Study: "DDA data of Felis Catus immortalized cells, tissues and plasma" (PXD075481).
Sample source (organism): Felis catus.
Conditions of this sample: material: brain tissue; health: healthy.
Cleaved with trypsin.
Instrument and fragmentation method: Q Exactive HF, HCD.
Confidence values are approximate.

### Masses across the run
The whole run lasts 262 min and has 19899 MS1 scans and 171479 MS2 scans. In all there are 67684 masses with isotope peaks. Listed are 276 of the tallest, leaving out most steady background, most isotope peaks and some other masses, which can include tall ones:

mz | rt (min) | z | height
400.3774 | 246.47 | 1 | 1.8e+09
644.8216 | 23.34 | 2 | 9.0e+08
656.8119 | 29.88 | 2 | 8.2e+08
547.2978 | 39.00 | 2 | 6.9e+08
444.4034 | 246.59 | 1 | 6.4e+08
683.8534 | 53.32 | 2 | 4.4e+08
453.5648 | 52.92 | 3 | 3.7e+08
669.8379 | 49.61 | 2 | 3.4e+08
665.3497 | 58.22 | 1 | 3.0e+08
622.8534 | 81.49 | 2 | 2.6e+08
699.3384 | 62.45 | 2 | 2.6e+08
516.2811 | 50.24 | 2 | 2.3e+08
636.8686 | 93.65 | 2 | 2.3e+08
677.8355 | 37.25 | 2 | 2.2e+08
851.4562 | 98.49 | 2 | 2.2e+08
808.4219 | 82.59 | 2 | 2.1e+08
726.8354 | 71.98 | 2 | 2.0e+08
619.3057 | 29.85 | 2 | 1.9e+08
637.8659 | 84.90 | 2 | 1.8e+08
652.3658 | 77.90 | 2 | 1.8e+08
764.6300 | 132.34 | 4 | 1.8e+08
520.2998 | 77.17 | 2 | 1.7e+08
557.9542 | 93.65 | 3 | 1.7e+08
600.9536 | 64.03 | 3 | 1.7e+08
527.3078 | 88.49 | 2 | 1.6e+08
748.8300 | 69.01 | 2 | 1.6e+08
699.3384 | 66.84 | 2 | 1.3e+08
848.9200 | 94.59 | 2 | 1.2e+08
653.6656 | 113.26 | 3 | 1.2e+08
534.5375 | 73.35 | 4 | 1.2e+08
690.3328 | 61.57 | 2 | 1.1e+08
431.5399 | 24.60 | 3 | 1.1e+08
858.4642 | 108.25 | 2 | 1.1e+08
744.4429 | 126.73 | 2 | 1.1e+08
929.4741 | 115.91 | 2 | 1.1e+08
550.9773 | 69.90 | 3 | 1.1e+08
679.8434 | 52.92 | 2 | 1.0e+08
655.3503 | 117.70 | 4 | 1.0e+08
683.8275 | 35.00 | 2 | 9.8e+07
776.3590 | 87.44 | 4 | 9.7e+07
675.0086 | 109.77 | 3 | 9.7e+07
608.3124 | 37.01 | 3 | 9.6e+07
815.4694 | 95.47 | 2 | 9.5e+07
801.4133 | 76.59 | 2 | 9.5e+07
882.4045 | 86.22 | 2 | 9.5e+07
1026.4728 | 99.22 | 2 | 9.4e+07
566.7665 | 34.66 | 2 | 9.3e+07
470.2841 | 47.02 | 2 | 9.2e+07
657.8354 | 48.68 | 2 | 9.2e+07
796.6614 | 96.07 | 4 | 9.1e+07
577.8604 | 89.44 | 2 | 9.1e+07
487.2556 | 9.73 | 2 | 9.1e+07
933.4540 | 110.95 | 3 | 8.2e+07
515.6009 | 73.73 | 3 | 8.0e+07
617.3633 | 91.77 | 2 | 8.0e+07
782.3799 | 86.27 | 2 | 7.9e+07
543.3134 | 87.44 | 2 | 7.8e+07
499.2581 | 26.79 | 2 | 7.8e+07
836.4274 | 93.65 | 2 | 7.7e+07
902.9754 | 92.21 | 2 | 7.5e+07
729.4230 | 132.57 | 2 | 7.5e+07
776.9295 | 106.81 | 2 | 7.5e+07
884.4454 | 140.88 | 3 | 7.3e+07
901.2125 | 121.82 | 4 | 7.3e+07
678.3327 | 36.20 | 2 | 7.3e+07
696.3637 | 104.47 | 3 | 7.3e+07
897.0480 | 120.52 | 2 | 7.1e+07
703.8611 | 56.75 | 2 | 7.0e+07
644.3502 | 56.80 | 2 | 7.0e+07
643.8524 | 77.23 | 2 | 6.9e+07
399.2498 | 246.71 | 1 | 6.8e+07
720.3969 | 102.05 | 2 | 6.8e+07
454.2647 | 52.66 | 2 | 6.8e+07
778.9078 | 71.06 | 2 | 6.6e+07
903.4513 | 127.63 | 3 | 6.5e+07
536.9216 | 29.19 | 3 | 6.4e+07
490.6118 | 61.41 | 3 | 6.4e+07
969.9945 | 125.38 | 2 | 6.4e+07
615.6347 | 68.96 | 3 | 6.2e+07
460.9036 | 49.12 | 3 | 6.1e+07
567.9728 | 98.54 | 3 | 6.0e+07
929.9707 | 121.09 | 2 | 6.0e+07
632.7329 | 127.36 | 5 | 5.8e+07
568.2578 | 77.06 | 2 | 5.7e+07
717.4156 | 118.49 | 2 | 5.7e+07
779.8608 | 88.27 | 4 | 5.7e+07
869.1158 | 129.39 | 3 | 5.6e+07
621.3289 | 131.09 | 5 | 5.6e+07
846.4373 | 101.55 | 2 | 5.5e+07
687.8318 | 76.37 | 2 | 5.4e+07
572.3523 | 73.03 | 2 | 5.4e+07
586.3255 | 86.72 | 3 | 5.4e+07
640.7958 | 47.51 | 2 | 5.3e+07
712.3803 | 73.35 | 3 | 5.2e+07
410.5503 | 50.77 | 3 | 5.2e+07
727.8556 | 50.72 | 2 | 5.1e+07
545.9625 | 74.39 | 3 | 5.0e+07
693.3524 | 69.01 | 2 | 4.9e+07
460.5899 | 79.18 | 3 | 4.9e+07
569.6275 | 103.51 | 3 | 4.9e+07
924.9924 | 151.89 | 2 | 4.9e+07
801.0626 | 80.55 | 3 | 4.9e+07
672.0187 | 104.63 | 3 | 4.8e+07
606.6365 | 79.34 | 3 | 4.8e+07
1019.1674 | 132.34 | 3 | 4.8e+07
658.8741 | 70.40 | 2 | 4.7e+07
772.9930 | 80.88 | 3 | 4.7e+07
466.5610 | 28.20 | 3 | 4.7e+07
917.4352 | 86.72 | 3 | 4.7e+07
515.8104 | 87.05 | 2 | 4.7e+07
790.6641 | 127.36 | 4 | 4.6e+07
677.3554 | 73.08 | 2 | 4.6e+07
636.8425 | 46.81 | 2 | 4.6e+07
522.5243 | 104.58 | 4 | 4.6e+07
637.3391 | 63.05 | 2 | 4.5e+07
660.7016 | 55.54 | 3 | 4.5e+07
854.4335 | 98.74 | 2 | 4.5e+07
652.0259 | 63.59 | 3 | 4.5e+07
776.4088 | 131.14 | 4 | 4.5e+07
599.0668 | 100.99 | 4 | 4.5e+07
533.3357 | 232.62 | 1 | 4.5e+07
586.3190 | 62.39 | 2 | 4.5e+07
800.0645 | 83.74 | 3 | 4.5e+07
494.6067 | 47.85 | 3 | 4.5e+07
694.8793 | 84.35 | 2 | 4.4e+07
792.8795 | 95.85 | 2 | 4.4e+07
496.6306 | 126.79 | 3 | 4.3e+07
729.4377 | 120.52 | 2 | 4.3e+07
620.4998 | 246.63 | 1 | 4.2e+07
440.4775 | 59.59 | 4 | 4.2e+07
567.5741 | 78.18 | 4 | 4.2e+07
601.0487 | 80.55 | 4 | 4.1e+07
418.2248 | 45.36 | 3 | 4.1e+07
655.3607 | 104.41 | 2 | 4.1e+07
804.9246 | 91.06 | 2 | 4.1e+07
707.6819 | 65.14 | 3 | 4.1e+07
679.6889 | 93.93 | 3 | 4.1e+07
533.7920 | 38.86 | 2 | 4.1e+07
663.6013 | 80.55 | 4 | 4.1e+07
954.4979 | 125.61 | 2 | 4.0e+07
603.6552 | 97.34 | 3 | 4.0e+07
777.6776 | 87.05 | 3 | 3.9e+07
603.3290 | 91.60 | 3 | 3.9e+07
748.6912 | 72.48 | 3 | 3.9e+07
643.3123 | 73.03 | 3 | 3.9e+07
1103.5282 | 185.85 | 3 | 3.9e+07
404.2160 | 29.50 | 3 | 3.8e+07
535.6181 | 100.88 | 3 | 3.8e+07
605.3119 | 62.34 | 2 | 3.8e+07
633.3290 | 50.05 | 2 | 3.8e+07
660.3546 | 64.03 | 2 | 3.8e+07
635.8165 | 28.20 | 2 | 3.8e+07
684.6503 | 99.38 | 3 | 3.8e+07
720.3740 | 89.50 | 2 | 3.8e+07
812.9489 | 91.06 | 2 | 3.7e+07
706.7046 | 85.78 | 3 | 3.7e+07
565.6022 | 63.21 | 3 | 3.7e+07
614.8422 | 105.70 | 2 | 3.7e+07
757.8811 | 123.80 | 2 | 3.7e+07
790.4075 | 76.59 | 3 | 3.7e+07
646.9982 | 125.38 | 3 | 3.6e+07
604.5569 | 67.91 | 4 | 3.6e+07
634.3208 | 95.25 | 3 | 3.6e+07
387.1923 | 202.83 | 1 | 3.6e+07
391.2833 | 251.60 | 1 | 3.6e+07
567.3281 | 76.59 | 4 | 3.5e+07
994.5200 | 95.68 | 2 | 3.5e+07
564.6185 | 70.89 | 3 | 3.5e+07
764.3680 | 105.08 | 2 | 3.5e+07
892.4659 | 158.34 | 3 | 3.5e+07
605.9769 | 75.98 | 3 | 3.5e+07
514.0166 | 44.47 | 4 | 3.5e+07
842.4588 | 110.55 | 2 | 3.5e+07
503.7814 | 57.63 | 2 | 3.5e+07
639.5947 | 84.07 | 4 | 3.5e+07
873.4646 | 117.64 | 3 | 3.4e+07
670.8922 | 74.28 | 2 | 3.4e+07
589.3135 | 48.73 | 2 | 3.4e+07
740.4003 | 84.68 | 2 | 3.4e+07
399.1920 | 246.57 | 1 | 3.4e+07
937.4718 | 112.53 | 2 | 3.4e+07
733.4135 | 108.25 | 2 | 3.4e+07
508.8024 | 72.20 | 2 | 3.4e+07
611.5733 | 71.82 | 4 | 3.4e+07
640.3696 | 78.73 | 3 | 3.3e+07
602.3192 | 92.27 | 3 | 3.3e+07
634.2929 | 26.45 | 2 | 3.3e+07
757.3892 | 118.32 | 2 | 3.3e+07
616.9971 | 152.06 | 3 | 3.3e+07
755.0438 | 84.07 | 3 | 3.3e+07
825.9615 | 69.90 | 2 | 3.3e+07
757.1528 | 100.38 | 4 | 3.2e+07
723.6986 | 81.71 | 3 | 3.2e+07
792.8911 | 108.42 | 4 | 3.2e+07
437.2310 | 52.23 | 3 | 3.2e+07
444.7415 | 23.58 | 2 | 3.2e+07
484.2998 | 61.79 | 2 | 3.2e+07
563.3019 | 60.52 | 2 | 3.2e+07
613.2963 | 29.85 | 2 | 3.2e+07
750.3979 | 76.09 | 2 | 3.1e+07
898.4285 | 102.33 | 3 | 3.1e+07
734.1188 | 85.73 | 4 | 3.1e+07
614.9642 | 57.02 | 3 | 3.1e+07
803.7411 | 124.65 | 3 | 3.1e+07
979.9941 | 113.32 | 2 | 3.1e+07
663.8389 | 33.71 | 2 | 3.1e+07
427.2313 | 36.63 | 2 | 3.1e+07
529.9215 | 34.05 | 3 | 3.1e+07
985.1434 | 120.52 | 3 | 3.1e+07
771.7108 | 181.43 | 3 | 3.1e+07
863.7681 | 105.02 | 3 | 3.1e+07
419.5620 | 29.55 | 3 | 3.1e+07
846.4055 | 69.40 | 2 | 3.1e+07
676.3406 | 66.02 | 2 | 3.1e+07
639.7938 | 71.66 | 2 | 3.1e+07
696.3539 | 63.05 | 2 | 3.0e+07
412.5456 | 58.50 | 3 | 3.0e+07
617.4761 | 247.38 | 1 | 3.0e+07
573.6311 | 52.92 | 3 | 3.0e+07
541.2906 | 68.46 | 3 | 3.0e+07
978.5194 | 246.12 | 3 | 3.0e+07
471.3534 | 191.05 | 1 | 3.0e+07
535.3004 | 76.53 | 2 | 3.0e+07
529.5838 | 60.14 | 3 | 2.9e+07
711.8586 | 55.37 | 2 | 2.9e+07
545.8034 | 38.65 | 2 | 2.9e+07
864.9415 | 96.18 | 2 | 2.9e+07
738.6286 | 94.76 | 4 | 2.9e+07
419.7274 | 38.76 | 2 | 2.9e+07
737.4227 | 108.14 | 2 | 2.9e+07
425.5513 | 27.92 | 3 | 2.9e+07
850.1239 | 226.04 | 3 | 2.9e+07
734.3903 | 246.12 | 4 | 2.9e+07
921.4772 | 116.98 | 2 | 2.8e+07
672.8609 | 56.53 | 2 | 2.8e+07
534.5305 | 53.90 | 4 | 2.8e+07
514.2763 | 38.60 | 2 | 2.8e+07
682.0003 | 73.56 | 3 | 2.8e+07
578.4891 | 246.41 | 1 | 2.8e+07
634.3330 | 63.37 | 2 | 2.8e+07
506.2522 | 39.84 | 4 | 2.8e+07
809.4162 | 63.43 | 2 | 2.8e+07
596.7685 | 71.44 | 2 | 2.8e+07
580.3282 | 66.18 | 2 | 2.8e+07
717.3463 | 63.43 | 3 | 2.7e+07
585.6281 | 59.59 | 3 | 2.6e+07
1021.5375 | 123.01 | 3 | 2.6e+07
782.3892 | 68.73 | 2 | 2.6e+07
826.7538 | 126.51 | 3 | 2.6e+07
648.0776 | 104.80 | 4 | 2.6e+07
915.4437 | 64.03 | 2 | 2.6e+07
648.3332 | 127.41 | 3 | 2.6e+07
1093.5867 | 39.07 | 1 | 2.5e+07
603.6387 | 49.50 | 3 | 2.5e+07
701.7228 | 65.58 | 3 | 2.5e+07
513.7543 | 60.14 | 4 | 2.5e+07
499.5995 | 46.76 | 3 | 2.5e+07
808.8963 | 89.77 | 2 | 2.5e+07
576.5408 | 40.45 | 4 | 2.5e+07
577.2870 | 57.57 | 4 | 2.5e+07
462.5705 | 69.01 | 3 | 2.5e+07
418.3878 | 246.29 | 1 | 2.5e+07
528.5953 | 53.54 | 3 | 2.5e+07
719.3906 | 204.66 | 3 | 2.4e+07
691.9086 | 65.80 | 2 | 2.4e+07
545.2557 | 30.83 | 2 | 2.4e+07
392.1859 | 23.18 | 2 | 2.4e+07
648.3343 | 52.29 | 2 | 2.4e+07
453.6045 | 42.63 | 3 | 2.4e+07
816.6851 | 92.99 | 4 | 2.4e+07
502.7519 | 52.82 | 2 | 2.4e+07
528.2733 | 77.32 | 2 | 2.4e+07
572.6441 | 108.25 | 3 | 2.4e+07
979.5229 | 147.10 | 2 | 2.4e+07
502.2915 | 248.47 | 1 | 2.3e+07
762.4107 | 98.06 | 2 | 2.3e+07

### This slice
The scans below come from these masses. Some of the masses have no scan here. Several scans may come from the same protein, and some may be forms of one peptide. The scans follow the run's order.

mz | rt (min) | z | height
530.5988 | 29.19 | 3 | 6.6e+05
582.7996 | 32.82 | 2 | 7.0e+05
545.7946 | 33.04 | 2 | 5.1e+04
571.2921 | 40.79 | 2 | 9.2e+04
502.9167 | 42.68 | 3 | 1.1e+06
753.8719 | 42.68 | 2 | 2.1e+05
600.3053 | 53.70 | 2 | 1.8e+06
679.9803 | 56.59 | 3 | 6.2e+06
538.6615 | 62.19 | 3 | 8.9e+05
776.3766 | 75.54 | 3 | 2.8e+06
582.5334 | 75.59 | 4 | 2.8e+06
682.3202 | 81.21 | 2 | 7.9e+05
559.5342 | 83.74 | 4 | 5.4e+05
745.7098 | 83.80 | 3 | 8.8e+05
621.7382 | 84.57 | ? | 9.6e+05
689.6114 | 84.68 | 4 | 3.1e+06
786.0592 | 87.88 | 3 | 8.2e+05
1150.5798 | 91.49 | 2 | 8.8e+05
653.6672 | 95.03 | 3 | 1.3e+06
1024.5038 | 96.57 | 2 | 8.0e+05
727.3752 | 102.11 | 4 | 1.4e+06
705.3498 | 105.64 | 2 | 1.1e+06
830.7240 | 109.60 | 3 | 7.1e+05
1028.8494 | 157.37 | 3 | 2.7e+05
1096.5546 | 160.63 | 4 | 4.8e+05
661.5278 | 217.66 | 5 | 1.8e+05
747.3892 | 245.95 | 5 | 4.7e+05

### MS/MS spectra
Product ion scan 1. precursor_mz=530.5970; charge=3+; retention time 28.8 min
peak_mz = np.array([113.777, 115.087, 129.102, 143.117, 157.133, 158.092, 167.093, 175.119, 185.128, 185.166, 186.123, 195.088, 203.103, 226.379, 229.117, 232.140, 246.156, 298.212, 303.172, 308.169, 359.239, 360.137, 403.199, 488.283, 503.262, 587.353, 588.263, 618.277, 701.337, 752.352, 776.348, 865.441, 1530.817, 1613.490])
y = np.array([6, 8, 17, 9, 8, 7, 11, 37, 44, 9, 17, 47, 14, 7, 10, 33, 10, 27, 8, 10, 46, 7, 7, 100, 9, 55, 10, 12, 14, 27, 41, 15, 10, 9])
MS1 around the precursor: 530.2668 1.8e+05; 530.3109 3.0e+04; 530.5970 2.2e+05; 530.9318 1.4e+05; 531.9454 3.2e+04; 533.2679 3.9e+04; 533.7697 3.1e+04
Labelled peaks: y1 +R (175.119), y2 +Q (303.172), y4 +AE (503.262), y5 +D (618.277), y7 +SA (776.348), b6 (588.263), b7 +L (701.337), y1-NH3 (158.092)
Proposed peptides:
- KADGSELISADAEQR [0.99]
Protein: Peroxisomal biogenesis factor 5 like (PEX5L, A0ABI7YIV9)

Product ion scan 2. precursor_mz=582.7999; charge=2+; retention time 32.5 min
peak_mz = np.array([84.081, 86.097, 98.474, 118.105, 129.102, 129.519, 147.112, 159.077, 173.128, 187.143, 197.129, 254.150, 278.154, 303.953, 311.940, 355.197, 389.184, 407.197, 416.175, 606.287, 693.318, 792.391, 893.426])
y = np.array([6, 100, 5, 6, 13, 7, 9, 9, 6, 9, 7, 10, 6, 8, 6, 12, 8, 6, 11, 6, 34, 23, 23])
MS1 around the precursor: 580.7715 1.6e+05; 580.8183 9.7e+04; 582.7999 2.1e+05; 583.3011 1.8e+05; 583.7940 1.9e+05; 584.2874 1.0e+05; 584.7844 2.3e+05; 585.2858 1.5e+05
Labelled peaks: y1 +K (147.112), y2 +M (278.154), y3 +E (407.197), y5 +AQ (606.287), y6 +S (693.318), y7 +V (792.391), y8 +T (893.426), b2 +GT (159.077), y1-H2O (129.102), y3-H2O (389.184), b3-H2O (254.150), b4-H2O (355.197), internal-SAQE (416.175), immonium K-NH3 (84.081), immonium L/I (86.097)
Proposed peptides:
- GTITVSAQEMK [0.99]
Protein: C2 domain-containing protein (CPNE1, A0ABI7ZVQ2)

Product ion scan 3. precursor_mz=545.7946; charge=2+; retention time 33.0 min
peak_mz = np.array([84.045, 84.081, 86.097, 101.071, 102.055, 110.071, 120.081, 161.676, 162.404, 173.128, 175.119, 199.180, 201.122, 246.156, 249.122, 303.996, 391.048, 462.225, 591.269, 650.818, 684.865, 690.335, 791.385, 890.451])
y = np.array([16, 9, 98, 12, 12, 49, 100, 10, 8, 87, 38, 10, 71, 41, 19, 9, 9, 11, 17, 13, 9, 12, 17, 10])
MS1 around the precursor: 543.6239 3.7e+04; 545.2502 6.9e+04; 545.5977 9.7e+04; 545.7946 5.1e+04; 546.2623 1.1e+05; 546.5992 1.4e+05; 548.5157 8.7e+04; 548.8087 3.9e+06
Labelled peaks: y1 +R (175.119), y2 +A (246.156), y4 +TD (462.225), y5 +E (591.269), y6 +V (690.335), y7 +T (791.385), y8 +V (890.451), b2 +SL (201.122), a2 (173.128), immonium E-H2O (84.045), immonium L/I (86.097), immonium E (102.055)
Proposed peptides:
- SLVTVETDAR [0.99]
Protein: Prealbumin-like fold domain-containing protein (A0ABI7XG29)

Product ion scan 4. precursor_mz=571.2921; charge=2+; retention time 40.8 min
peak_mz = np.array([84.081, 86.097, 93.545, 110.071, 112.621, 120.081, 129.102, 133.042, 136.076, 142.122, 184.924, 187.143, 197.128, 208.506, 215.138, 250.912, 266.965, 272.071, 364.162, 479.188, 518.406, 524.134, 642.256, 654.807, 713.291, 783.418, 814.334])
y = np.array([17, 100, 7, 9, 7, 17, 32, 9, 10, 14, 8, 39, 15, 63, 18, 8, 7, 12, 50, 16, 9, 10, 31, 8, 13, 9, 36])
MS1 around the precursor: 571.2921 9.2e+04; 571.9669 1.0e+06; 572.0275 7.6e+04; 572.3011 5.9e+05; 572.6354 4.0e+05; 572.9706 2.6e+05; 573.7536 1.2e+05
Labelled peaks: y3 +C[Carbamidomethyl]GK (364.162), y4 +D (479.188), y5 +Y (642.256), y6 +A (713.291), y7 +T (814.334), b2 +LT (215.138), y1-H2O (129.102), b2-H2O (197.128), a2 (187.143), immonium K-NH3 (84.081), immonium L/I (86.097), immonium C(cam) (133.042), immonium Y (136.076)
Proposed peptides:
- LTITAYDC[Carbamidomethyl]GK [0.90]
Protein: Calsyntenin 1 (CLSTN1, A0ABI8A589)

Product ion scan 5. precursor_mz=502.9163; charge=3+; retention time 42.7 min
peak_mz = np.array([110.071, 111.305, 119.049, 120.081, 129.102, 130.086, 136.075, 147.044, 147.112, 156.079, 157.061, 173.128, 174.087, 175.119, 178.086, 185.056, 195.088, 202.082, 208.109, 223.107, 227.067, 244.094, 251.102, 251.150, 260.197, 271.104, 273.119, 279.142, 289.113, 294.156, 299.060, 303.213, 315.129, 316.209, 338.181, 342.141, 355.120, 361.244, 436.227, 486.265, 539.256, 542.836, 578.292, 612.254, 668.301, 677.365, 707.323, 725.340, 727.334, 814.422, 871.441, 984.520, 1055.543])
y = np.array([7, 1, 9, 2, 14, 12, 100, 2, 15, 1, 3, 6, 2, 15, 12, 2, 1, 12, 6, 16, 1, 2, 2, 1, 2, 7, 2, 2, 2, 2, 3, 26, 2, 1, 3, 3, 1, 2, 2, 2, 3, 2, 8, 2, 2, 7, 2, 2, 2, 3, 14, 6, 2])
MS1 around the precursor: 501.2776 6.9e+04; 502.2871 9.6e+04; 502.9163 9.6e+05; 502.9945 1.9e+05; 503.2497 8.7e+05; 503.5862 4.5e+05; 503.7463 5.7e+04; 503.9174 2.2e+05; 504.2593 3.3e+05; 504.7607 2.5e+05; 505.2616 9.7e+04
Labelled peaks: y1 +K (147.112), y2 +I (260.197), y3 +T (361.244), y5 +NC (578.292), y6 +V (677.365), y7 +H (814.422), y8 +G (871.441), y8++ (436.227), y9 +L (984.520), b2 +YS (251.102), y1-H2O (129.102), y1-NH3 (130.086), a2 (223.107), internal-SN-CO (174.087), internal-GH (195.088), internal-SN (202.082), internal-SNS-H2O (271.104), internal-NSA (273.119), internal-SNS (289.113), internal-GHV (294.156), immonium H (110.071), immonium Y (136.075)
Proposed peptides:
- YSNSALGHVNCTIK [0.99]
Protein: Reticulon (RTN4, A0ABI7VS56)

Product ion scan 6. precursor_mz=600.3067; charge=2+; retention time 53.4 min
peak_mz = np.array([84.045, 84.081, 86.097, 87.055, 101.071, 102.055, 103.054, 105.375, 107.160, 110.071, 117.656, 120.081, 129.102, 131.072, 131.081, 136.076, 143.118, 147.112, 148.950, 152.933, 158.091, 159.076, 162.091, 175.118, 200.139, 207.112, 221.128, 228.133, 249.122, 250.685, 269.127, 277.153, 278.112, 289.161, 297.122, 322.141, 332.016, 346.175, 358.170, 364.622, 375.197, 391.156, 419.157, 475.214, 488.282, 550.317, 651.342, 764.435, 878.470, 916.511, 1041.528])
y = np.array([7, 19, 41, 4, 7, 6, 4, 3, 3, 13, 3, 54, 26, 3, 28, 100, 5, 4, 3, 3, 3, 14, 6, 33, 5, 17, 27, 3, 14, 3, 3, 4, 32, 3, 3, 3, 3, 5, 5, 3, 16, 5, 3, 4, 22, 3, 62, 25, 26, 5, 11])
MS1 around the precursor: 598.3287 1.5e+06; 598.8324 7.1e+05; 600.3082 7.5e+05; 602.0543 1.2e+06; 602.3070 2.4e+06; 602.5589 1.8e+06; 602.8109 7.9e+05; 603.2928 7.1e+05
Labelled peaks: y1 +R (175.118), y3 +AE (375.197), y4 +I (488.282), y5 +Y (651.342), y6 +I (764.435), y7 +N (878.470), y8 +Y (1041.528), b2 +SA (159.076), b3 +Y (322.141), y1-NH3 (158.091), y3-NH3 (358.170), b4-NH3 (419.157), a2 (131.081), internal-NI-CO (200.139), internal-NI (228.133), internal-IY (277.153), internal-YN (278.112), immonium E-H2O (84.045), immonium L/I (86.097), immonium N (87.055), immonium E (102.055), immonium Y (136.076)
Proposed peptides:
- SAYNIYIAER [0.99]
Protein: Transcription factor A, mitochondrial (TFAM, A0ABI7ZCS7)

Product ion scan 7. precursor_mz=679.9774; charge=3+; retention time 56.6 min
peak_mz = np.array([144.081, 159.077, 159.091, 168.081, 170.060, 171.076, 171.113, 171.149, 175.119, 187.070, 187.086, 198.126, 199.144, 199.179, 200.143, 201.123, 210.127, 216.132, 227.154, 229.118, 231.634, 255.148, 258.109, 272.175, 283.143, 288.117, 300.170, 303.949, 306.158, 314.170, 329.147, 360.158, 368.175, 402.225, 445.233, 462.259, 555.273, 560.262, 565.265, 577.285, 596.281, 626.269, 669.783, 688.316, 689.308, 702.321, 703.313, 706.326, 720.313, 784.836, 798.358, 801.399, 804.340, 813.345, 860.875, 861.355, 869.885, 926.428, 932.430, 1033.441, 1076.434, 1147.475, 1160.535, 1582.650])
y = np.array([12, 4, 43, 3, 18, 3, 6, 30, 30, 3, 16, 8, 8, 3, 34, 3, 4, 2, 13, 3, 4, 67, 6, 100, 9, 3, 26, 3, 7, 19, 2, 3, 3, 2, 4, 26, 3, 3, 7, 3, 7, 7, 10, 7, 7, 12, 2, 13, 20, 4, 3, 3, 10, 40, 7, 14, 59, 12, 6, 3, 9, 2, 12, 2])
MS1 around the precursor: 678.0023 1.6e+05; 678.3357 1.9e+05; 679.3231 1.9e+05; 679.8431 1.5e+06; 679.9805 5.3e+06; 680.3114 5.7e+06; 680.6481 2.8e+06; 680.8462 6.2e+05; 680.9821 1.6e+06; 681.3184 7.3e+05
Labelled peaks: y1 +R (175.119), y3 +MR (462.259), y3++ (231.634), y4 +D (577.285), y5 +E (706.326), y11++ (626.269), y12++ +S (669.783), y13++ +T (720.313), y14++ +E (784.836), y15++ +G (813.345), y16++ +L (869.885), y17++ +L (926.428), b2 +WL (300.170), y3-NH3 (445.233), y4-NH3 (560.262), y5-H2O (688.316), y5-NH3 (689.308), y6-NH3 (804.340), y7-NH3 (861.355), y9-NH3 (1076.434), y10-NH3 (1147.475), y16-H2O++ (860.875), a2 (272.175), internal-SA (159.077), internal-LG (171.113), internal-GE (187.070), internal-GET (288.117), immonium W (159.091)
Proposed peptides:
- WLLGETSSASQGDEDMRR [0.99]
Protein: Paralemmin-1 (PALM, A0ABI8A4I3)

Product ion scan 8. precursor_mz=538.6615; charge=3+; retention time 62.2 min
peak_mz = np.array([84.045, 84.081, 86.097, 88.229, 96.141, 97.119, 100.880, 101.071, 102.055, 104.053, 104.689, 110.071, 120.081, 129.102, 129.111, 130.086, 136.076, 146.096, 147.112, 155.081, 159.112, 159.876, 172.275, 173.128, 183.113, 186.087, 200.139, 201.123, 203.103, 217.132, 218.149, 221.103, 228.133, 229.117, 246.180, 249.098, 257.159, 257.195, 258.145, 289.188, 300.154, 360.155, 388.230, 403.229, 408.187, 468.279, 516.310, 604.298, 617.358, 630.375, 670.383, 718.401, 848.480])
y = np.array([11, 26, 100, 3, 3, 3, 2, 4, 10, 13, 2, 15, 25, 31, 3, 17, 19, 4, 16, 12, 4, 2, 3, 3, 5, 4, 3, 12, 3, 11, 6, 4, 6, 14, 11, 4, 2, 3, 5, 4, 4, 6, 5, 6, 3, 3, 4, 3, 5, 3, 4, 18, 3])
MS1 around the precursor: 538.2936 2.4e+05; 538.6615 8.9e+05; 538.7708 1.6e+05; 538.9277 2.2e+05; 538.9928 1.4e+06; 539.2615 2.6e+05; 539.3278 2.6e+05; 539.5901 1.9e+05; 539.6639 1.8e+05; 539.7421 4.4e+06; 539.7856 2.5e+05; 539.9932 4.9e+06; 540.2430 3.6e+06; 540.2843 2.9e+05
Labelled peaks: y1 +K (147.112), y2 +A (218.149), y3 +A (289.188), y4 +N (403.229), y5 +L (516.310), y6 +T (617.358), y7 +T (718.401), b2 +KK (257.195), b2++ (129.102), b6 (670.383), y1-NH3 (130.086), y2-H2O (200.139), y2-NH3 (201.123), internal-NA (186.087), internal-TT (203.103), internal-NL (228.133), internal-LGE (300.154), immonium E-H2O (84.045), immonium K-NH3 (84.081), immonium L/I (86.097), immonium E (102.055)
Proposed peptides:
- KKNLGELITTLNAAK [0.99]
Protein: Triosephosphate isomerase (USP5, A0ABI7XRR2)

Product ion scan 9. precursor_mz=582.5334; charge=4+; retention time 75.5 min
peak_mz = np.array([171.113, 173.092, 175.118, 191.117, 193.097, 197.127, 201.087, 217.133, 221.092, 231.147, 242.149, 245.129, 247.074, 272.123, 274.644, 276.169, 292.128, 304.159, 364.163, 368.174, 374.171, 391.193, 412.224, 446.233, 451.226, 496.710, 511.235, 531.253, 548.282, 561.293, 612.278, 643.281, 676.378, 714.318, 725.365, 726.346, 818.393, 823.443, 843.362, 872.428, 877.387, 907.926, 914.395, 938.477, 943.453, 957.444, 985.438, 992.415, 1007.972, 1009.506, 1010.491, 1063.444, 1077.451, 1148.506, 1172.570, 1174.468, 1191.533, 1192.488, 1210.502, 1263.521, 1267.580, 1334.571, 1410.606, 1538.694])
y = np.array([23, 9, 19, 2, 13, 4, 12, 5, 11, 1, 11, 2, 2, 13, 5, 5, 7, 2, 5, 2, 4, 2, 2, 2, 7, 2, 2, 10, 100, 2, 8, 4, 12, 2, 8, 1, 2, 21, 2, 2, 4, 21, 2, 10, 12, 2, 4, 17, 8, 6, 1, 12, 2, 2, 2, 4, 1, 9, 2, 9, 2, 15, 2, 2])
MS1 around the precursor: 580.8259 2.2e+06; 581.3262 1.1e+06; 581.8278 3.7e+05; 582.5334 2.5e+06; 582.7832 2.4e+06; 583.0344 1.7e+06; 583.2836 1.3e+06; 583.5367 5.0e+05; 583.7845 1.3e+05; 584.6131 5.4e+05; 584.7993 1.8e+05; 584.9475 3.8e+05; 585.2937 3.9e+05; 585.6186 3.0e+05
Labelled peaks: y1 +R (175.118), y2 +E (304.159), y3 +F (451.226), y4 +P (548.282), y4++ (274.644), y5 +K (676.378), y6 +F (823.443), y6++ (412.224), y7 +D (938.477), y8 +A (1009.506), y9 +Y (1172.570), y14++ (907.926), y15++ +A (943.453), y16++ +E (1007.972), b2 +GI (171.113), b3 +A (242.149), y4-NH3 (531.253), internal-AE-CO (173.092), internal-AE (201.087), internal-PF-CO (217.133), internal-PF (245.129), internal-AAE (272.123), internal-FK (276.169), internal-PFE (374.171), internal-PMREE (643.281)
Proposed peptides:
- GIAAEAPMREEYADFKPFER [0.99]
Protein: Reticulon (RTN4, A0ABI7VS56)

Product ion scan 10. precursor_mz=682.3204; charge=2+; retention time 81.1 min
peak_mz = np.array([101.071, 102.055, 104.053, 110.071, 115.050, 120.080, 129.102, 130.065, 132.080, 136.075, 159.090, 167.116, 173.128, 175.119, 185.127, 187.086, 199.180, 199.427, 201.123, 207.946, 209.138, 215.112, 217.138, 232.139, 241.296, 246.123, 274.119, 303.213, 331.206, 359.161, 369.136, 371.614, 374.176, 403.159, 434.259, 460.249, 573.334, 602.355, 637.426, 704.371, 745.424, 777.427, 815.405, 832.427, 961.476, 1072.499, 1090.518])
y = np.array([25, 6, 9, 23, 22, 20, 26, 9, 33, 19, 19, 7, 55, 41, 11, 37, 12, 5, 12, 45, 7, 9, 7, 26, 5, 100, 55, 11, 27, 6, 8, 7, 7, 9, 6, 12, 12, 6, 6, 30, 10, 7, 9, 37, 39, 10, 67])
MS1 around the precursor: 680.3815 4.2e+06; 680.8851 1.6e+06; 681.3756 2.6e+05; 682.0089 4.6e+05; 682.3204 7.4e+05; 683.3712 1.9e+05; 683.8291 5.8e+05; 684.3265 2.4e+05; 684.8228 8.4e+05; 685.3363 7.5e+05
Labelled peaks: y1 +R (175.119), y2 +G (232.139), y3 +V (331.206), y4 +E (460.249), y5 +L (573.334), y6 +M (704.371), y7 +Q (832.427), y8 +E (961.476), y9 +E (1090.518), b2 +SW (274.119), b3 +E (403.159), y2-NH3 (215.112), y7-NH3 (815.405), y9-H2O (1072.499), a2 (246.123), immonium Q (101.071), immonium E (102.055), immonium M (104.053), immonium W (159.090)
Proposed peptides:
- SWEEQMLEVGR [0.99]
Protein: Transcription factor A, mitochondrial (TFAM, A0ABI7ZCS7)

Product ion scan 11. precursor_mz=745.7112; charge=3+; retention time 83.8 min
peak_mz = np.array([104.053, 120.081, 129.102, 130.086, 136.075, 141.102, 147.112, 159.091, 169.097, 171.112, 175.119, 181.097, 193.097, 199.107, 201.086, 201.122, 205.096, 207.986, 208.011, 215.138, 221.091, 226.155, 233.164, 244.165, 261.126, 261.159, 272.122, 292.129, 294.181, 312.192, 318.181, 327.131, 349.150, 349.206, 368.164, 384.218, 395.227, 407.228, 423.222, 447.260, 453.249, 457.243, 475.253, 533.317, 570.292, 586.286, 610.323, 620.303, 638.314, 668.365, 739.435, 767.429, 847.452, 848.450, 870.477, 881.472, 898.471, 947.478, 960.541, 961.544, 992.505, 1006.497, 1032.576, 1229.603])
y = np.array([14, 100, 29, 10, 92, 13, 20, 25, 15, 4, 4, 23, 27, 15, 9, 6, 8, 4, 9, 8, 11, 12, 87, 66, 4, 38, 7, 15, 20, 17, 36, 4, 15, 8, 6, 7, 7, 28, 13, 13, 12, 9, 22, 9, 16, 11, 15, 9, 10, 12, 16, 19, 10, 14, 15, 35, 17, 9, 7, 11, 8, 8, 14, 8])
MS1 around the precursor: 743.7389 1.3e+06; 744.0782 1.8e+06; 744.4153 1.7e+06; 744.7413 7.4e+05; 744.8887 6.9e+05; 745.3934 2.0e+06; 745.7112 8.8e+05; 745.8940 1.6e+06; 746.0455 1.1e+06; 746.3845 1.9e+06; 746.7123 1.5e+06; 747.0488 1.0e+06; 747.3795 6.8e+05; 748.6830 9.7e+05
Labelled peaks: y1 +K (147.112), y3 +TT (349.206), y10 (1006.497), b6 (668.365), b7 +V (767.429), b7++ (384.218), b8 +M (898.471), b11 +PAY (1229.603), y1-H2O (129.102), y1-NH3 (130.086), a7 (739.435), a8 (870.477), internal-AAE (272.122), immonium M (104.053), immonium F (120.081), immonium Y (136.075)
Proposed peptides:
- HRGFLGVMPAYSAAEDALTTK [0.90]
Protein: Ketimine reductase mu-crystallin (CRYM, A0ABI7YTM2)
Probable co-eluting peptide: LFGYQPTIYYPK/2 at m/z 745.39, with y2 (244.165), b2 (261.159), b3 (318.181), y3 (407.228), y4 (570.292), y7 (881.472)

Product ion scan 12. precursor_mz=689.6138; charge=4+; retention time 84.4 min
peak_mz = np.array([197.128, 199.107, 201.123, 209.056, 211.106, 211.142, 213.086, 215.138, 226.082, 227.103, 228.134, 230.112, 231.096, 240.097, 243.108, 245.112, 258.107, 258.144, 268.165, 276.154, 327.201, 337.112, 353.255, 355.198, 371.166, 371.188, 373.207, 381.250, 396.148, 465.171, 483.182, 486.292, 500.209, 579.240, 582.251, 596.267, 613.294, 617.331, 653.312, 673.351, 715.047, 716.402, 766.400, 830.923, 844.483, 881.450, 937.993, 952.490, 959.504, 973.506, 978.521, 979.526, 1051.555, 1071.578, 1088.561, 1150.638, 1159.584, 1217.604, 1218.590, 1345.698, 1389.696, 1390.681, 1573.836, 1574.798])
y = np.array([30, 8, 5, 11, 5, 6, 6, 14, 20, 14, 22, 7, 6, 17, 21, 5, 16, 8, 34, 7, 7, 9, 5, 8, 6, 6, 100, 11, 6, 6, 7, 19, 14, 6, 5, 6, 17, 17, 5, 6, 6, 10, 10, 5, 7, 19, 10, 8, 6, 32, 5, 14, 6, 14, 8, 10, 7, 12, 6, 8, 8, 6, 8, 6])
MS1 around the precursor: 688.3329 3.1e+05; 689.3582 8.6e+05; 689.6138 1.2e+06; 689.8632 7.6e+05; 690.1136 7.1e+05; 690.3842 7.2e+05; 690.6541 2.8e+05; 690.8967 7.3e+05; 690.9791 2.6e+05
Labelled peaks: y2 +EK (276.154), y3 +P (373.207), y4 +L (486.292), y5 +M (617.331), y6 +V (716.402), y7 +K (844.483), y9 +ED (1088.561), y10 +E (1217.604), y11 +K (1345.698), y11++ (673.351), y13++ +SV (766.400), y14++ +E (830.923), y15++ +T (881.450), y16++ +L (937.993), y17++ +A (973.506), y19++ +PV (1071.578), b2 +NQ (243.108), b3 +Q (371.166), b4 +E (500.209), b5 +L (613.294), y2-H2O (258.144), y3-H2O (355.198), b2-NH3 (226.082), b4-NH3 (483.182), b5-NH3 (596.267), internal-PV (197.128), internal-PE-CO (199.107), internal-LP (211.142), internal-TE-H2O (213.086), internal-LT (215.138), internal-PE (227.103), internal-QE-CO (230.112), internal-TE (231.096), internal-QE-H2O (240.097), internal-QE (258.107), internal-PVA (268.165), internal-LPVA (381.250)
Proposed peptides:
- NQQELPVALTESVKEEDKVMLPEK picked at isotope +1 [0.99]
Protein: Reticulon (RTN4, A0ABI7VS56)

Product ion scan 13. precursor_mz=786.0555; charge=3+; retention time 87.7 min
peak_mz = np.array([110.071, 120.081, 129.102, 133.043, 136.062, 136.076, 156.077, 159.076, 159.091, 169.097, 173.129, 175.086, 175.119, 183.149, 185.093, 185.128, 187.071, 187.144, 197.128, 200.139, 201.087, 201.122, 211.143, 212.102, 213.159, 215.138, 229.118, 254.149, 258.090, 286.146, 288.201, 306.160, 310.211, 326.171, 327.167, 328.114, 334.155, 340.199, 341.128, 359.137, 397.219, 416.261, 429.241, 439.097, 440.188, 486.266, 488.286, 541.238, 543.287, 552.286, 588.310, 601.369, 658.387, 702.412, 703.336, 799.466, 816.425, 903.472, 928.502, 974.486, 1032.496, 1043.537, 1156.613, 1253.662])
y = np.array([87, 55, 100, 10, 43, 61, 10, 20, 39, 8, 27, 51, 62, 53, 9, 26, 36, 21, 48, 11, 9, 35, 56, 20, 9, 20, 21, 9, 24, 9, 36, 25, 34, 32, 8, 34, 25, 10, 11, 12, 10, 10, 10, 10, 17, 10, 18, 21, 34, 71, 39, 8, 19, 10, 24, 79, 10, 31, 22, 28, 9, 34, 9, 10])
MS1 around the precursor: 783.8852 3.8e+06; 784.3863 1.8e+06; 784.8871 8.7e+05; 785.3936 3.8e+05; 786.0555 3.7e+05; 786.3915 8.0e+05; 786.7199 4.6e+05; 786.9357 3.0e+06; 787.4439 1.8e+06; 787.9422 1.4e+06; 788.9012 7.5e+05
Labelled peaks: y1 +R (175.119), y2 +L (288.201), y4 +AE (488.286), y5 +L (601.369), y6 +T (702.412), y7 +P (799.466), y8 +E (928.502), y9 +D (1043.537), y10 +L (1156.613), y11 +P (1253.662), b2 +GE (187.071), a2 (159.076), immonium C(cam) (133.043)
Proposed peptides:
- GEVPC[Carbamidomethyl]TVTTASPLDEPTLAELR [0.99]
Protein: ATP synthase peripheral stalk subunit OSCP, mitochondrial (ATP5PO, A0ABI7YNG7)

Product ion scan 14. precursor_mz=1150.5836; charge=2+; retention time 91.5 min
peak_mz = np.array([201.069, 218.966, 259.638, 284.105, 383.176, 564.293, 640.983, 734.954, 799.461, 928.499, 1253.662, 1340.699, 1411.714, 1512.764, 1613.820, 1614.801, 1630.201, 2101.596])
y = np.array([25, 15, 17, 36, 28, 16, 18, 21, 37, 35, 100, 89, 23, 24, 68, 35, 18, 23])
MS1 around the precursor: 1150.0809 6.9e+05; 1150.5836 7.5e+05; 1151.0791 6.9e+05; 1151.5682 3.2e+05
Labelled peaks: no assignments
Proposed peptides: no peptide assigned

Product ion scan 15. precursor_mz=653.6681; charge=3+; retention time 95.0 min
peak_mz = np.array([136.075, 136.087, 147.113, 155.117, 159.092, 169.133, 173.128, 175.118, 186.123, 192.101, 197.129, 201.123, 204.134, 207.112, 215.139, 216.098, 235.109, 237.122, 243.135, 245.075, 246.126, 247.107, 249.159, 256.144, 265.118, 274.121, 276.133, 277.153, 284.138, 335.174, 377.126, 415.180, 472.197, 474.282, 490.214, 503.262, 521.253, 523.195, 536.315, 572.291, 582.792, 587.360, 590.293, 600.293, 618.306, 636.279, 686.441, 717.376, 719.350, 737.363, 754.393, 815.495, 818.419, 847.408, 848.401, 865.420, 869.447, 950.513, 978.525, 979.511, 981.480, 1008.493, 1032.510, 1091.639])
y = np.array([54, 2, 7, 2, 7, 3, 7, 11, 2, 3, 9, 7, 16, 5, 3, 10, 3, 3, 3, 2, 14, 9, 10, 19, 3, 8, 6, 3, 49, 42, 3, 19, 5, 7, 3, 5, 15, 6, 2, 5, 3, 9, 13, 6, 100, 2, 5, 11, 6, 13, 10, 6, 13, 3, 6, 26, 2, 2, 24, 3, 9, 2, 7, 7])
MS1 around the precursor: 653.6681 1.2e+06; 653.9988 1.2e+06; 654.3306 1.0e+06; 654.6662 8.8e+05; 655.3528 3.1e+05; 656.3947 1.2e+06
Labelled peaks: y1 +K (147.113), y2 +G (204.134), y3 +M (335.174), y4 +W (521.253), y5 +P (618.306), y6 +V (717.376), y7 +T (818.419), y8 +Y (981.480), b4 (503.262), b5 +S (590.293), b6 +F (737.363), b7 +Q (865.420), y2-H2O (186.123), b4-H2O++ (243.135), b5-H2O (572.291), b6-H2O (719.350), b7-H2O (847.408), b7-NH3 (848.401), internal-VP-CO (169.133), internal-TV-CO (173.128), internal-VP (197.129), internal-TV (201.123), internal-SF-CO (207.112), internal-TL (215.139), internal-SF (235.109), internal-YT-CO (237.122), internal-LC[Carbamidomethyl]-CO (246.126), internal-YT-H2O (247.107), internal-IY-CO (249.159), internal-PW-CO (256.144), internal-YT (265.118), internal-LC[Carbamidomethyl] (274.121), internal-FQ (276.133), internal-IY (277.153), internal-PW (284.138), internal-PWM (415.180), internal-PWMG (472.197), internal-C[Carbamidomethyl]SFQ (523.195), immonium Y (136.075), immonium W (159.092)
Proposed peptides:
- KTLC[Carbamidomethyl]SFQIYTVPWMGK [0.99]
Protein: Cystatin C (CST3, D5MTH1)

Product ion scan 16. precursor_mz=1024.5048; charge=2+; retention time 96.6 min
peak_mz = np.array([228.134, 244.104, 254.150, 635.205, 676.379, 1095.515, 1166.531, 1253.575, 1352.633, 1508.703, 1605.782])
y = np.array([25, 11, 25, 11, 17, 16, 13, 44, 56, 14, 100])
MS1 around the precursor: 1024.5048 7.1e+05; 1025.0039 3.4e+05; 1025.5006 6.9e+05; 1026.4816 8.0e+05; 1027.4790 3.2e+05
Labelled peaks: y9 (1095.515), y10 +A (1166.531), y11 +S (1253.575), y12 +V (1352.633), y15 +PGV (1605.782), b2 +LN (228.134), internal-PGV (254.150)
Proposed peptides:
- LNNTPGVVSAFSTMMSVHR [0.90]
Protein: ATP synthase peripheral stalk subunit OSCP, mitochondrial (ATP5PO, A0ABI7YNG7)

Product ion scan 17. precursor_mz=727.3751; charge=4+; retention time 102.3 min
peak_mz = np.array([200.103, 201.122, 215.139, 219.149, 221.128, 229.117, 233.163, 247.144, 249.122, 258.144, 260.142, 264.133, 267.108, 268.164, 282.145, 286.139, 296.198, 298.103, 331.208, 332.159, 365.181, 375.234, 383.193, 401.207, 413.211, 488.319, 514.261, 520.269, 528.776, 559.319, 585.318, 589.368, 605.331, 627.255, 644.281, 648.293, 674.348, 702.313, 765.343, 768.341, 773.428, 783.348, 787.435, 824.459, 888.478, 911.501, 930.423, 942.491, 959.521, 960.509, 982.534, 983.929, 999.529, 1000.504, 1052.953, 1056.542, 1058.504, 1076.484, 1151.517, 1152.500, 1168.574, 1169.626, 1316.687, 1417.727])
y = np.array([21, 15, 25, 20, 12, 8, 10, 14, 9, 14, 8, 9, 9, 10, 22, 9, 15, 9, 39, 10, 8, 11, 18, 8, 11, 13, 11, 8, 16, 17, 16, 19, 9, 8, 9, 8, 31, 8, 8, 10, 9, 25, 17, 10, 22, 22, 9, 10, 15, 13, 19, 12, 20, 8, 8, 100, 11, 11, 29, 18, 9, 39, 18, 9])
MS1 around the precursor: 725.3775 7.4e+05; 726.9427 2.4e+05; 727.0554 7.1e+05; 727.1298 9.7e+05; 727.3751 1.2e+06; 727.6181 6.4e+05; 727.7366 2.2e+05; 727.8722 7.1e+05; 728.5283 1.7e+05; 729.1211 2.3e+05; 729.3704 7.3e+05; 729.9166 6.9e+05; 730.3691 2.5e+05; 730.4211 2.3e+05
Labelled peaks: y3 +SLR (375.234), y4 +L (488.319), y5 +T (589.368), y8 +SEH (942.491), y9 +G (999.529), y10 +G (1056.542), y10++ (528.776), y11 +I (1169.626), y11++ (585.318), y12 +F (1316.687), y13 +T (1417.727), b9 (1076.484), y10-NH3++ (520.269), b3-H2O (298.103), b7-H2O (783.348), b8-H2O (930.423)
Proposed peptides:
- EADLDKEFQLPTTTFIGGSEHTLSLR picked at isotope +1 [0.90]
Protein: oxoglutarate dehydrogenase (succinyl-transferring) (OGDHL, A0ABI7WQU9)

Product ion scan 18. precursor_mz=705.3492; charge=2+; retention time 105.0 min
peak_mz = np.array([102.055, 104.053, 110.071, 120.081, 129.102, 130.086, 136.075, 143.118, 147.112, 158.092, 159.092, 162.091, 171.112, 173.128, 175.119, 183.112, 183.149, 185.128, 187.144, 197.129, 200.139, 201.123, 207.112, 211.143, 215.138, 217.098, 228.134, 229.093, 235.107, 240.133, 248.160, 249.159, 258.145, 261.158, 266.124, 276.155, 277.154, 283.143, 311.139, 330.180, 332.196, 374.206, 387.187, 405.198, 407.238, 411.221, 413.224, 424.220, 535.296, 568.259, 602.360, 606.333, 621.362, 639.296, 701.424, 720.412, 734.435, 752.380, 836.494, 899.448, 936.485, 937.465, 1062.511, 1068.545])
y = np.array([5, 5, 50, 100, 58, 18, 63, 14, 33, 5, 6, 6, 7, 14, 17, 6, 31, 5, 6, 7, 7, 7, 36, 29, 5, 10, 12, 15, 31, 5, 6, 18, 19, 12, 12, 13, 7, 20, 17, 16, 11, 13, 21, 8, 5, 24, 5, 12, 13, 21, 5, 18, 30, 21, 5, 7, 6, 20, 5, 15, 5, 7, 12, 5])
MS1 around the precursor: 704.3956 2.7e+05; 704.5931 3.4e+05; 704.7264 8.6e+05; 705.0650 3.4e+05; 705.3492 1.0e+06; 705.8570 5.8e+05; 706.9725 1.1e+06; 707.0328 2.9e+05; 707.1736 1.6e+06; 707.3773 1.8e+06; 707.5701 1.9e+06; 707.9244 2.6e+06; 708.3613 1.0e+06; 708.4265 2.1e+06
Labelled peaks: y1 +K (147.112), y2 +E (276.155), y3 +E (405.198), y4 +Y (568.259), y5 +A (639.296), y6 +L (752.380), y7 +F (899.448), y8 +Y (1062.511), b2 +FS (235.107), y1-H2O (129.102), y1-NH3 (130.086), y2-H2O (258.145), y3-H2O (387.187), b2-H2O (217.098), b3-H2O (330.180), a2 (207.112), internal-SI-CO (173.128), internal-SI-H2O (183.112), internal-LA (185.128), internal-SI (201.123), internal-IY-CO (249.159), internal-FL (261.158), internal-IY (277.154), internal-YF-CO (283.143), internal-YF (311.139), internal-FLA (332.196), internal-IYF (424.220), immonium E (102.055), immonium F (120.081), immonium Y (136.075)
Proposed peptides:
- FSIYFLAYEEK [0.99]
Protein: Lactoylglutathione lyase (GLO1, A0ABI7ZTD3)

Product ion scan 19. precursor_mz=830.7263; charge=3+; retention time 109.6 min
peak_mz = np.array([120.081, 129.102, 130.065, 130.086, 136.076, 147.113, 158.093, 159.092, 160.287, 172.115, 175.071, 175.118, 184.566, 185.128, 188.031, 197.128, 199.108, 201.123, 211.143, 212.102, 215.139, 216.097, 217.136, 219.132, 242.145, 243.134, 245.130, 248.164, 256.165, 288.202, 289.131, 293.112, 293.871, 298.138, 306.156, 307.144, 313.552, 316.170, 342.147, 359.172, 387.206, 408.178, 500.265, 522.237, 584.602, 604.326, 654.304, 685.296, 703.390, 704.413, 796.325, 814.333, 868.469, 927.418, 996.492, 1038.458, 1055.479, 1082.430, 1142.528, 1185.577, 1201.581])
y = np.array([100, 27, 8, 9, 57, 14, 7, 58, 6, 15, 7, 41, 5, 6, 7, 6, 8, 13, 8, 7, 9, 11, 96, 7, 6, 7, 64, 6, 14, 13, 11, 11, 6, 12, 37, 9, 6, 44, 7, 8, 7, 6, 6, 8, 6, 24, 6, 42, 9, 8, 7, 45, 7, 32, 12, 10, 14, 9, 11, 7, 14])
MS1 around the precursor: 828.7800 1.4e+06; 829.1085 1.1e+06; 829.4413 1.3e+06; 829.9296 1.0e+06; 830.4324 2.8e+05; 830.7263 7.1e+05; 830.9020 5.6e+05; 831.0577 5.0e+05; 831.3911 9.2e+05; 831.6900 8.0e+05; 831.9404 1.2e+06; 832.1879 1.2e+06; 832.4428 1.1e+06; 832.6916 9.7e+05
Labelled peaks: y1 +R (175.118), y2 +M (306.156), y4 +SE (522.237), y5 +Y (685.296), y6 +E (814.333), y7 +L (927.418), y8 +Q (1055.479), y9 +S (1142.528), b2 +NP (212.102), b3 +F (359.172), b10 (1201.581), y1-NH3 (158.093), y2-NH3 (289.131), y6-H2O (796.325), y8-NH3 (1038.458), b3-NH3 (342.147), internal-LT-H2O (197.128), internal-LT (215.139), internal-SQ (216.097), internal-LE (243.134), internal-EY (293.112), immonium F (120.081), immonium Y (136.076)
Proposed peptides:
- NPFIDRDLTEFSQLEYSEMR [0.99]
Protein: Reticulon (RTN4, A0ABI7VS56)

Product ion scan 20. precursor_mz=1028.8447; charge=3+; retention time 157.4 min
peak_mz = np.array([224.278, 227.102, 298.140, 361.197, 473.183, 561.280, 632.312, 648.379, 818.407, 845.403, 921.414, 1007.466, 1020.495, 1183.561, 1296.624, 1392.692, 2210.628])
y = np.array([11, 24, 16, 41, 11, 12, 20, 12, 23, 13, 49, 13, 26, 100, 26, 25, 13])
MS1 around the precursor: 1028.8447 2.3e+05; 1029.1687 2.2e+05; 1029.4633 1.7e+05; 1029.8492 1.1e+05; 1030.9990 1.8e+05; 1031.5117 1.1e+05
Labelled peaks: y2 +WR (361.197), y4 +AE (561.280), y5 +A (632.312), y7 +SV (818.407), y8 +C (921.414), y9 +V (1020.495), y10 +Y (1183.561), y11 +I (1296.624), b13 (1392.692), b16++ +PEA (845.403), internal-PE (227.102), internal-PEA (298.140)
Proposed peptides:
- VVNAPIFHVNADDPEAVIYVCSVAAEWR [0.90]
Protein: oxoglutarate dehydrogenase (succinyl-transferring) (OGDHL, A0ABI7WQU9)

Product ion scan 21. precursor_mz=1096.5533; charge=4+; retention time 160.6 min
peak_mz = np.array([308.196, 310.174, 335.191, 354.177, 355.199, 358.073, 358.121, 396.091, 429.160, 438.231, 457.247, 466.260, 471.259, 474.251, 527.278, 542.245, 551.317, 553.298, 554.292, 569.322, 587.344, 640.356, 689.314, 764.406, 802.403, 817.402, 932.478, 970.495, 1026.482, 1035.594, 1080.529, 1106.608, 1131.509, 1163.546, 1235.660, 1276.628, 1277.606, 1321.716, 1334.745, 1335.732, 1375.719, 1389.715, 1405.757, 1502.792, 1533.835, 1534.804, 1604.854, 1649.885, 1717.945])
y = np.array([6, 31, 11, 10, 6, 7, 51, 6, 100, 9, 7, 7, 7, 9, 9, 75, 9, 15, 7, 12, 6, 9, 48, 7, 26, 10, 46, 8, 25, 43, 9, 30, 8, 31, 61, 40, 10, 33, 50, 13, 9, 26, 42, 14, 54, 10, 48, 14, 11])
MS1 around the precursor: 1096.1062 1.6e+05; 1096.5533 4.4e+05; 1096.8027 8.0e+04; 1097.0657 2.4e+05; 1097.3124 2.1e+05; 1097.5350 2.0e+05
Labelled peaks: no assignments
Proposed peptides: unassigned

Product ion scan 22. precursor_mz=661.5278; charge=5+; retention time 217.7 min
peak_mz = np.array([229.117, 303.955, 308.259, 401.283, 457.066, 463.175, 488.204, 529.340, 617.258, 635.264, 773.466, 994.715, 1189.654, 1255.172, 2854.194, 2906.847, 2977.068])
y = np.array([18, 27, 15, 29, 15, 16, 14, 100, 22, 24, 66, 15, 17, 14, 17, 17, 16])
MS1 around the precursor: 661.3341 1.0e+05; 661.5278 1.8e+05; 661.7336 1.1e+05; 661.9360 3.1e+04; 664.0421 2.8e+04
Labelled peaks: y3 +LLR (401.283), y4 +Q (529.340), y6 +IM (773.466), y10 (1189.654), b6 (635.264), b6-H2O (617.258), internal-LD (229.117)
Proposed peptides:
- TAFDEAIAELDTLSEESYKDSTLIMQLLR picked at isotope +1 [0.60]
Protein: 14-3-3 domain-containing protein (YWHAZ, A0ABI7YZZ8), if the peptide is right

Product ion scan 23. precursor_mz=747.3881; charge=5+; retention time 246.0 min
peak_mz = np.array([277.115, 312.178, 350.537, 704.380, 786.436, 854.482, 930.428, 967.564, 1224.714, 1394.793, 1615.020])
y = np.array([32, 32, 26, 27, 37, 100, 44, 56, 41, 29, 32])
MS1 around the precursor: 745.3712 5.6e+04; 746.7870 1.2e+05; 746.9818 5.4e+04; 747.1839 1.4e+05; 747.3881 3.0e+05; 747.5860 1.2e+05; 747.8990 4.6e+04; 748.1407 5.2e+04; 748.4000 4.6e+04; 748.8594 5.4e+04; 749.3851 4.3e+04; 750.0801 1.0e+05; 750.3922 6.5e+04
Labelled peaks: y2 +HR (312.178), y7 (854.482), y8 +I (967.564), y11 +TGV (1224.714), y13 +VA (1394.793)
Proposed peptides:
- DLQEDKEAVFEVSDTMSAVLQVATGVISTLQIHR picked at isotope +3 [0.55]
Protein: Argininosuccinate lyase (ASL, A0ABI7XXS6), if the peptide is right

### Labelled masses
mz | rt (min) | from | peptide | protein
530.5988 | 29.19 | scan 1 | KADGSELISADAEQR | PEX5L
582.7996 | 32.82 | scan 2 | GTITVSAQEMK | CPNE1
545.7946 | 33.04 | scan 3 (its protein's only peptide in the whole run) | SLVTVETDAR | Prealbumin-like fold domain-containing protein (A0ABI7XG29) (rests on one peptide)
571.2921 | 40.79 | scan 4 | LTITAYDC[Carbamidomethyl]GK | CLSTN1
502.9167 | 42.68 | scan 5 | YSNSALGHVNCTIK | RTN4
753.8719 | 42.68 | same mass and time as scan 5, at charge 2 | YSNSALGHVNCTIK | RTN4
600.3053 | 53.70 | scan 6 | SAYNIYIAER | TFAM
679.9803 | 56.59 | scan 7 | WLLGETSSASQGDEDMRR | PALM
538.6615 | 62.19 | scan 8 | KKNLGELITTLNAAK | USP5
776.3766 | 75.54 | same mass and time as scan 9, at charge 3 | GIAAEAPMREEYADFKPFER | RTN4
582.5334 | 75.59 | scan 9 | GIAAEAPMREEYADFKPFER | RTN4
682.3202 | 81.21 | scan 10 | SWEEQMLEVGR | TFAM
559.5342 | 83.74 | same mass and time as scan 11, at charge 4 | HRGFLGVMPAYSAAEDALTTK | CRYM
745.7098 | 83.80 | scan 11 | HRGFLGVMPAYSAAEDALTTK | CRYM
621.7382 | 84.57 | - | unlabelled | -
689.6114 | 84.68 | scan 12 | NQQELPVALTESVKEEDKVMLPEK picked at isotope +1 | RTN4
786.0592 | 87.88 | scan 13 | GEVPC[Carbamidomethyl]TVTTASPLDEPTLAELR | ATP5PO
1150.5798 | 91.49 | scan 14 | unlabelled | -
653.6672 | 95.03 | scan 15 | KTLC[Carbamidomethyl]SFQIYTVPWMGK | CST3
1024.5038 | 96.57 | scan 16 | LNNTPGVVSAFSTMMSVHR | ATP5PO
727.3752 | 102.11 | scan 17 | EADLDKEFQLPTTTFIGGSEHTLSLR picked at isotope +1 | OGDHL
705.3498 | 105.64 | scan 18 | FSIYFLAYEEK | GLO1
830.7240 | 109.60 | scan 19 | NPFIDRDLTEFSQLEYSEMR | RTN4
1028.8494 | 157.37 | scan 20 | VVNAPIFHVNADDPEAVIYVCSVAAEWR | OGDHL
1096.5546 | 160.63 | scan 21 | unlabelled | -
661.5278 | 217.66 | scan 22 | TAFDEAIAELDTLSEESYKDSTLIMQLLR picked at isotope +1 (uncertain) | YWHAZ, if the peptide is right
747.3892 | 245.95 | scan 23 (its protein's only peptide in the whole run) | DLQEDKEAVFEVSDTMSAVLQVATGVISTLQIHR picked at isotope +3 (uncertain) | ASL, if the peptide is right (rests on one peptide)

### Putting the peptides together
- Scans 5, 9, 12 and 19: 4 peptides of Reticulon (RTN4, A0ABI7VS56). These scans cover residues 284-303, 339-362, 371-390 and 1089-1102 of its 1190 residues.
- Scans 6 and 10: 2 peptides of Transcription factor A, mitochondrial (TFAM, A0ABI7ZCS7). These scans cover residues 201-210 and 258-268 of its 287 residues.
- Scans 13 and 16: 2 peptides of ATP synthase peripheral stalk subunit OSCP, mitochondrial (ATP5PO, A0ABI7YNG7). These scans cover residues 118-158 of its 214 residues.
- Scans 17 and 20: 2 peptides of oxoglutarate dehydrogenase (succinyl-transferring) (OGDHL, A0ABI7WQU9). These scans cover residues 162-187 and 450-477 of its 1006 residues.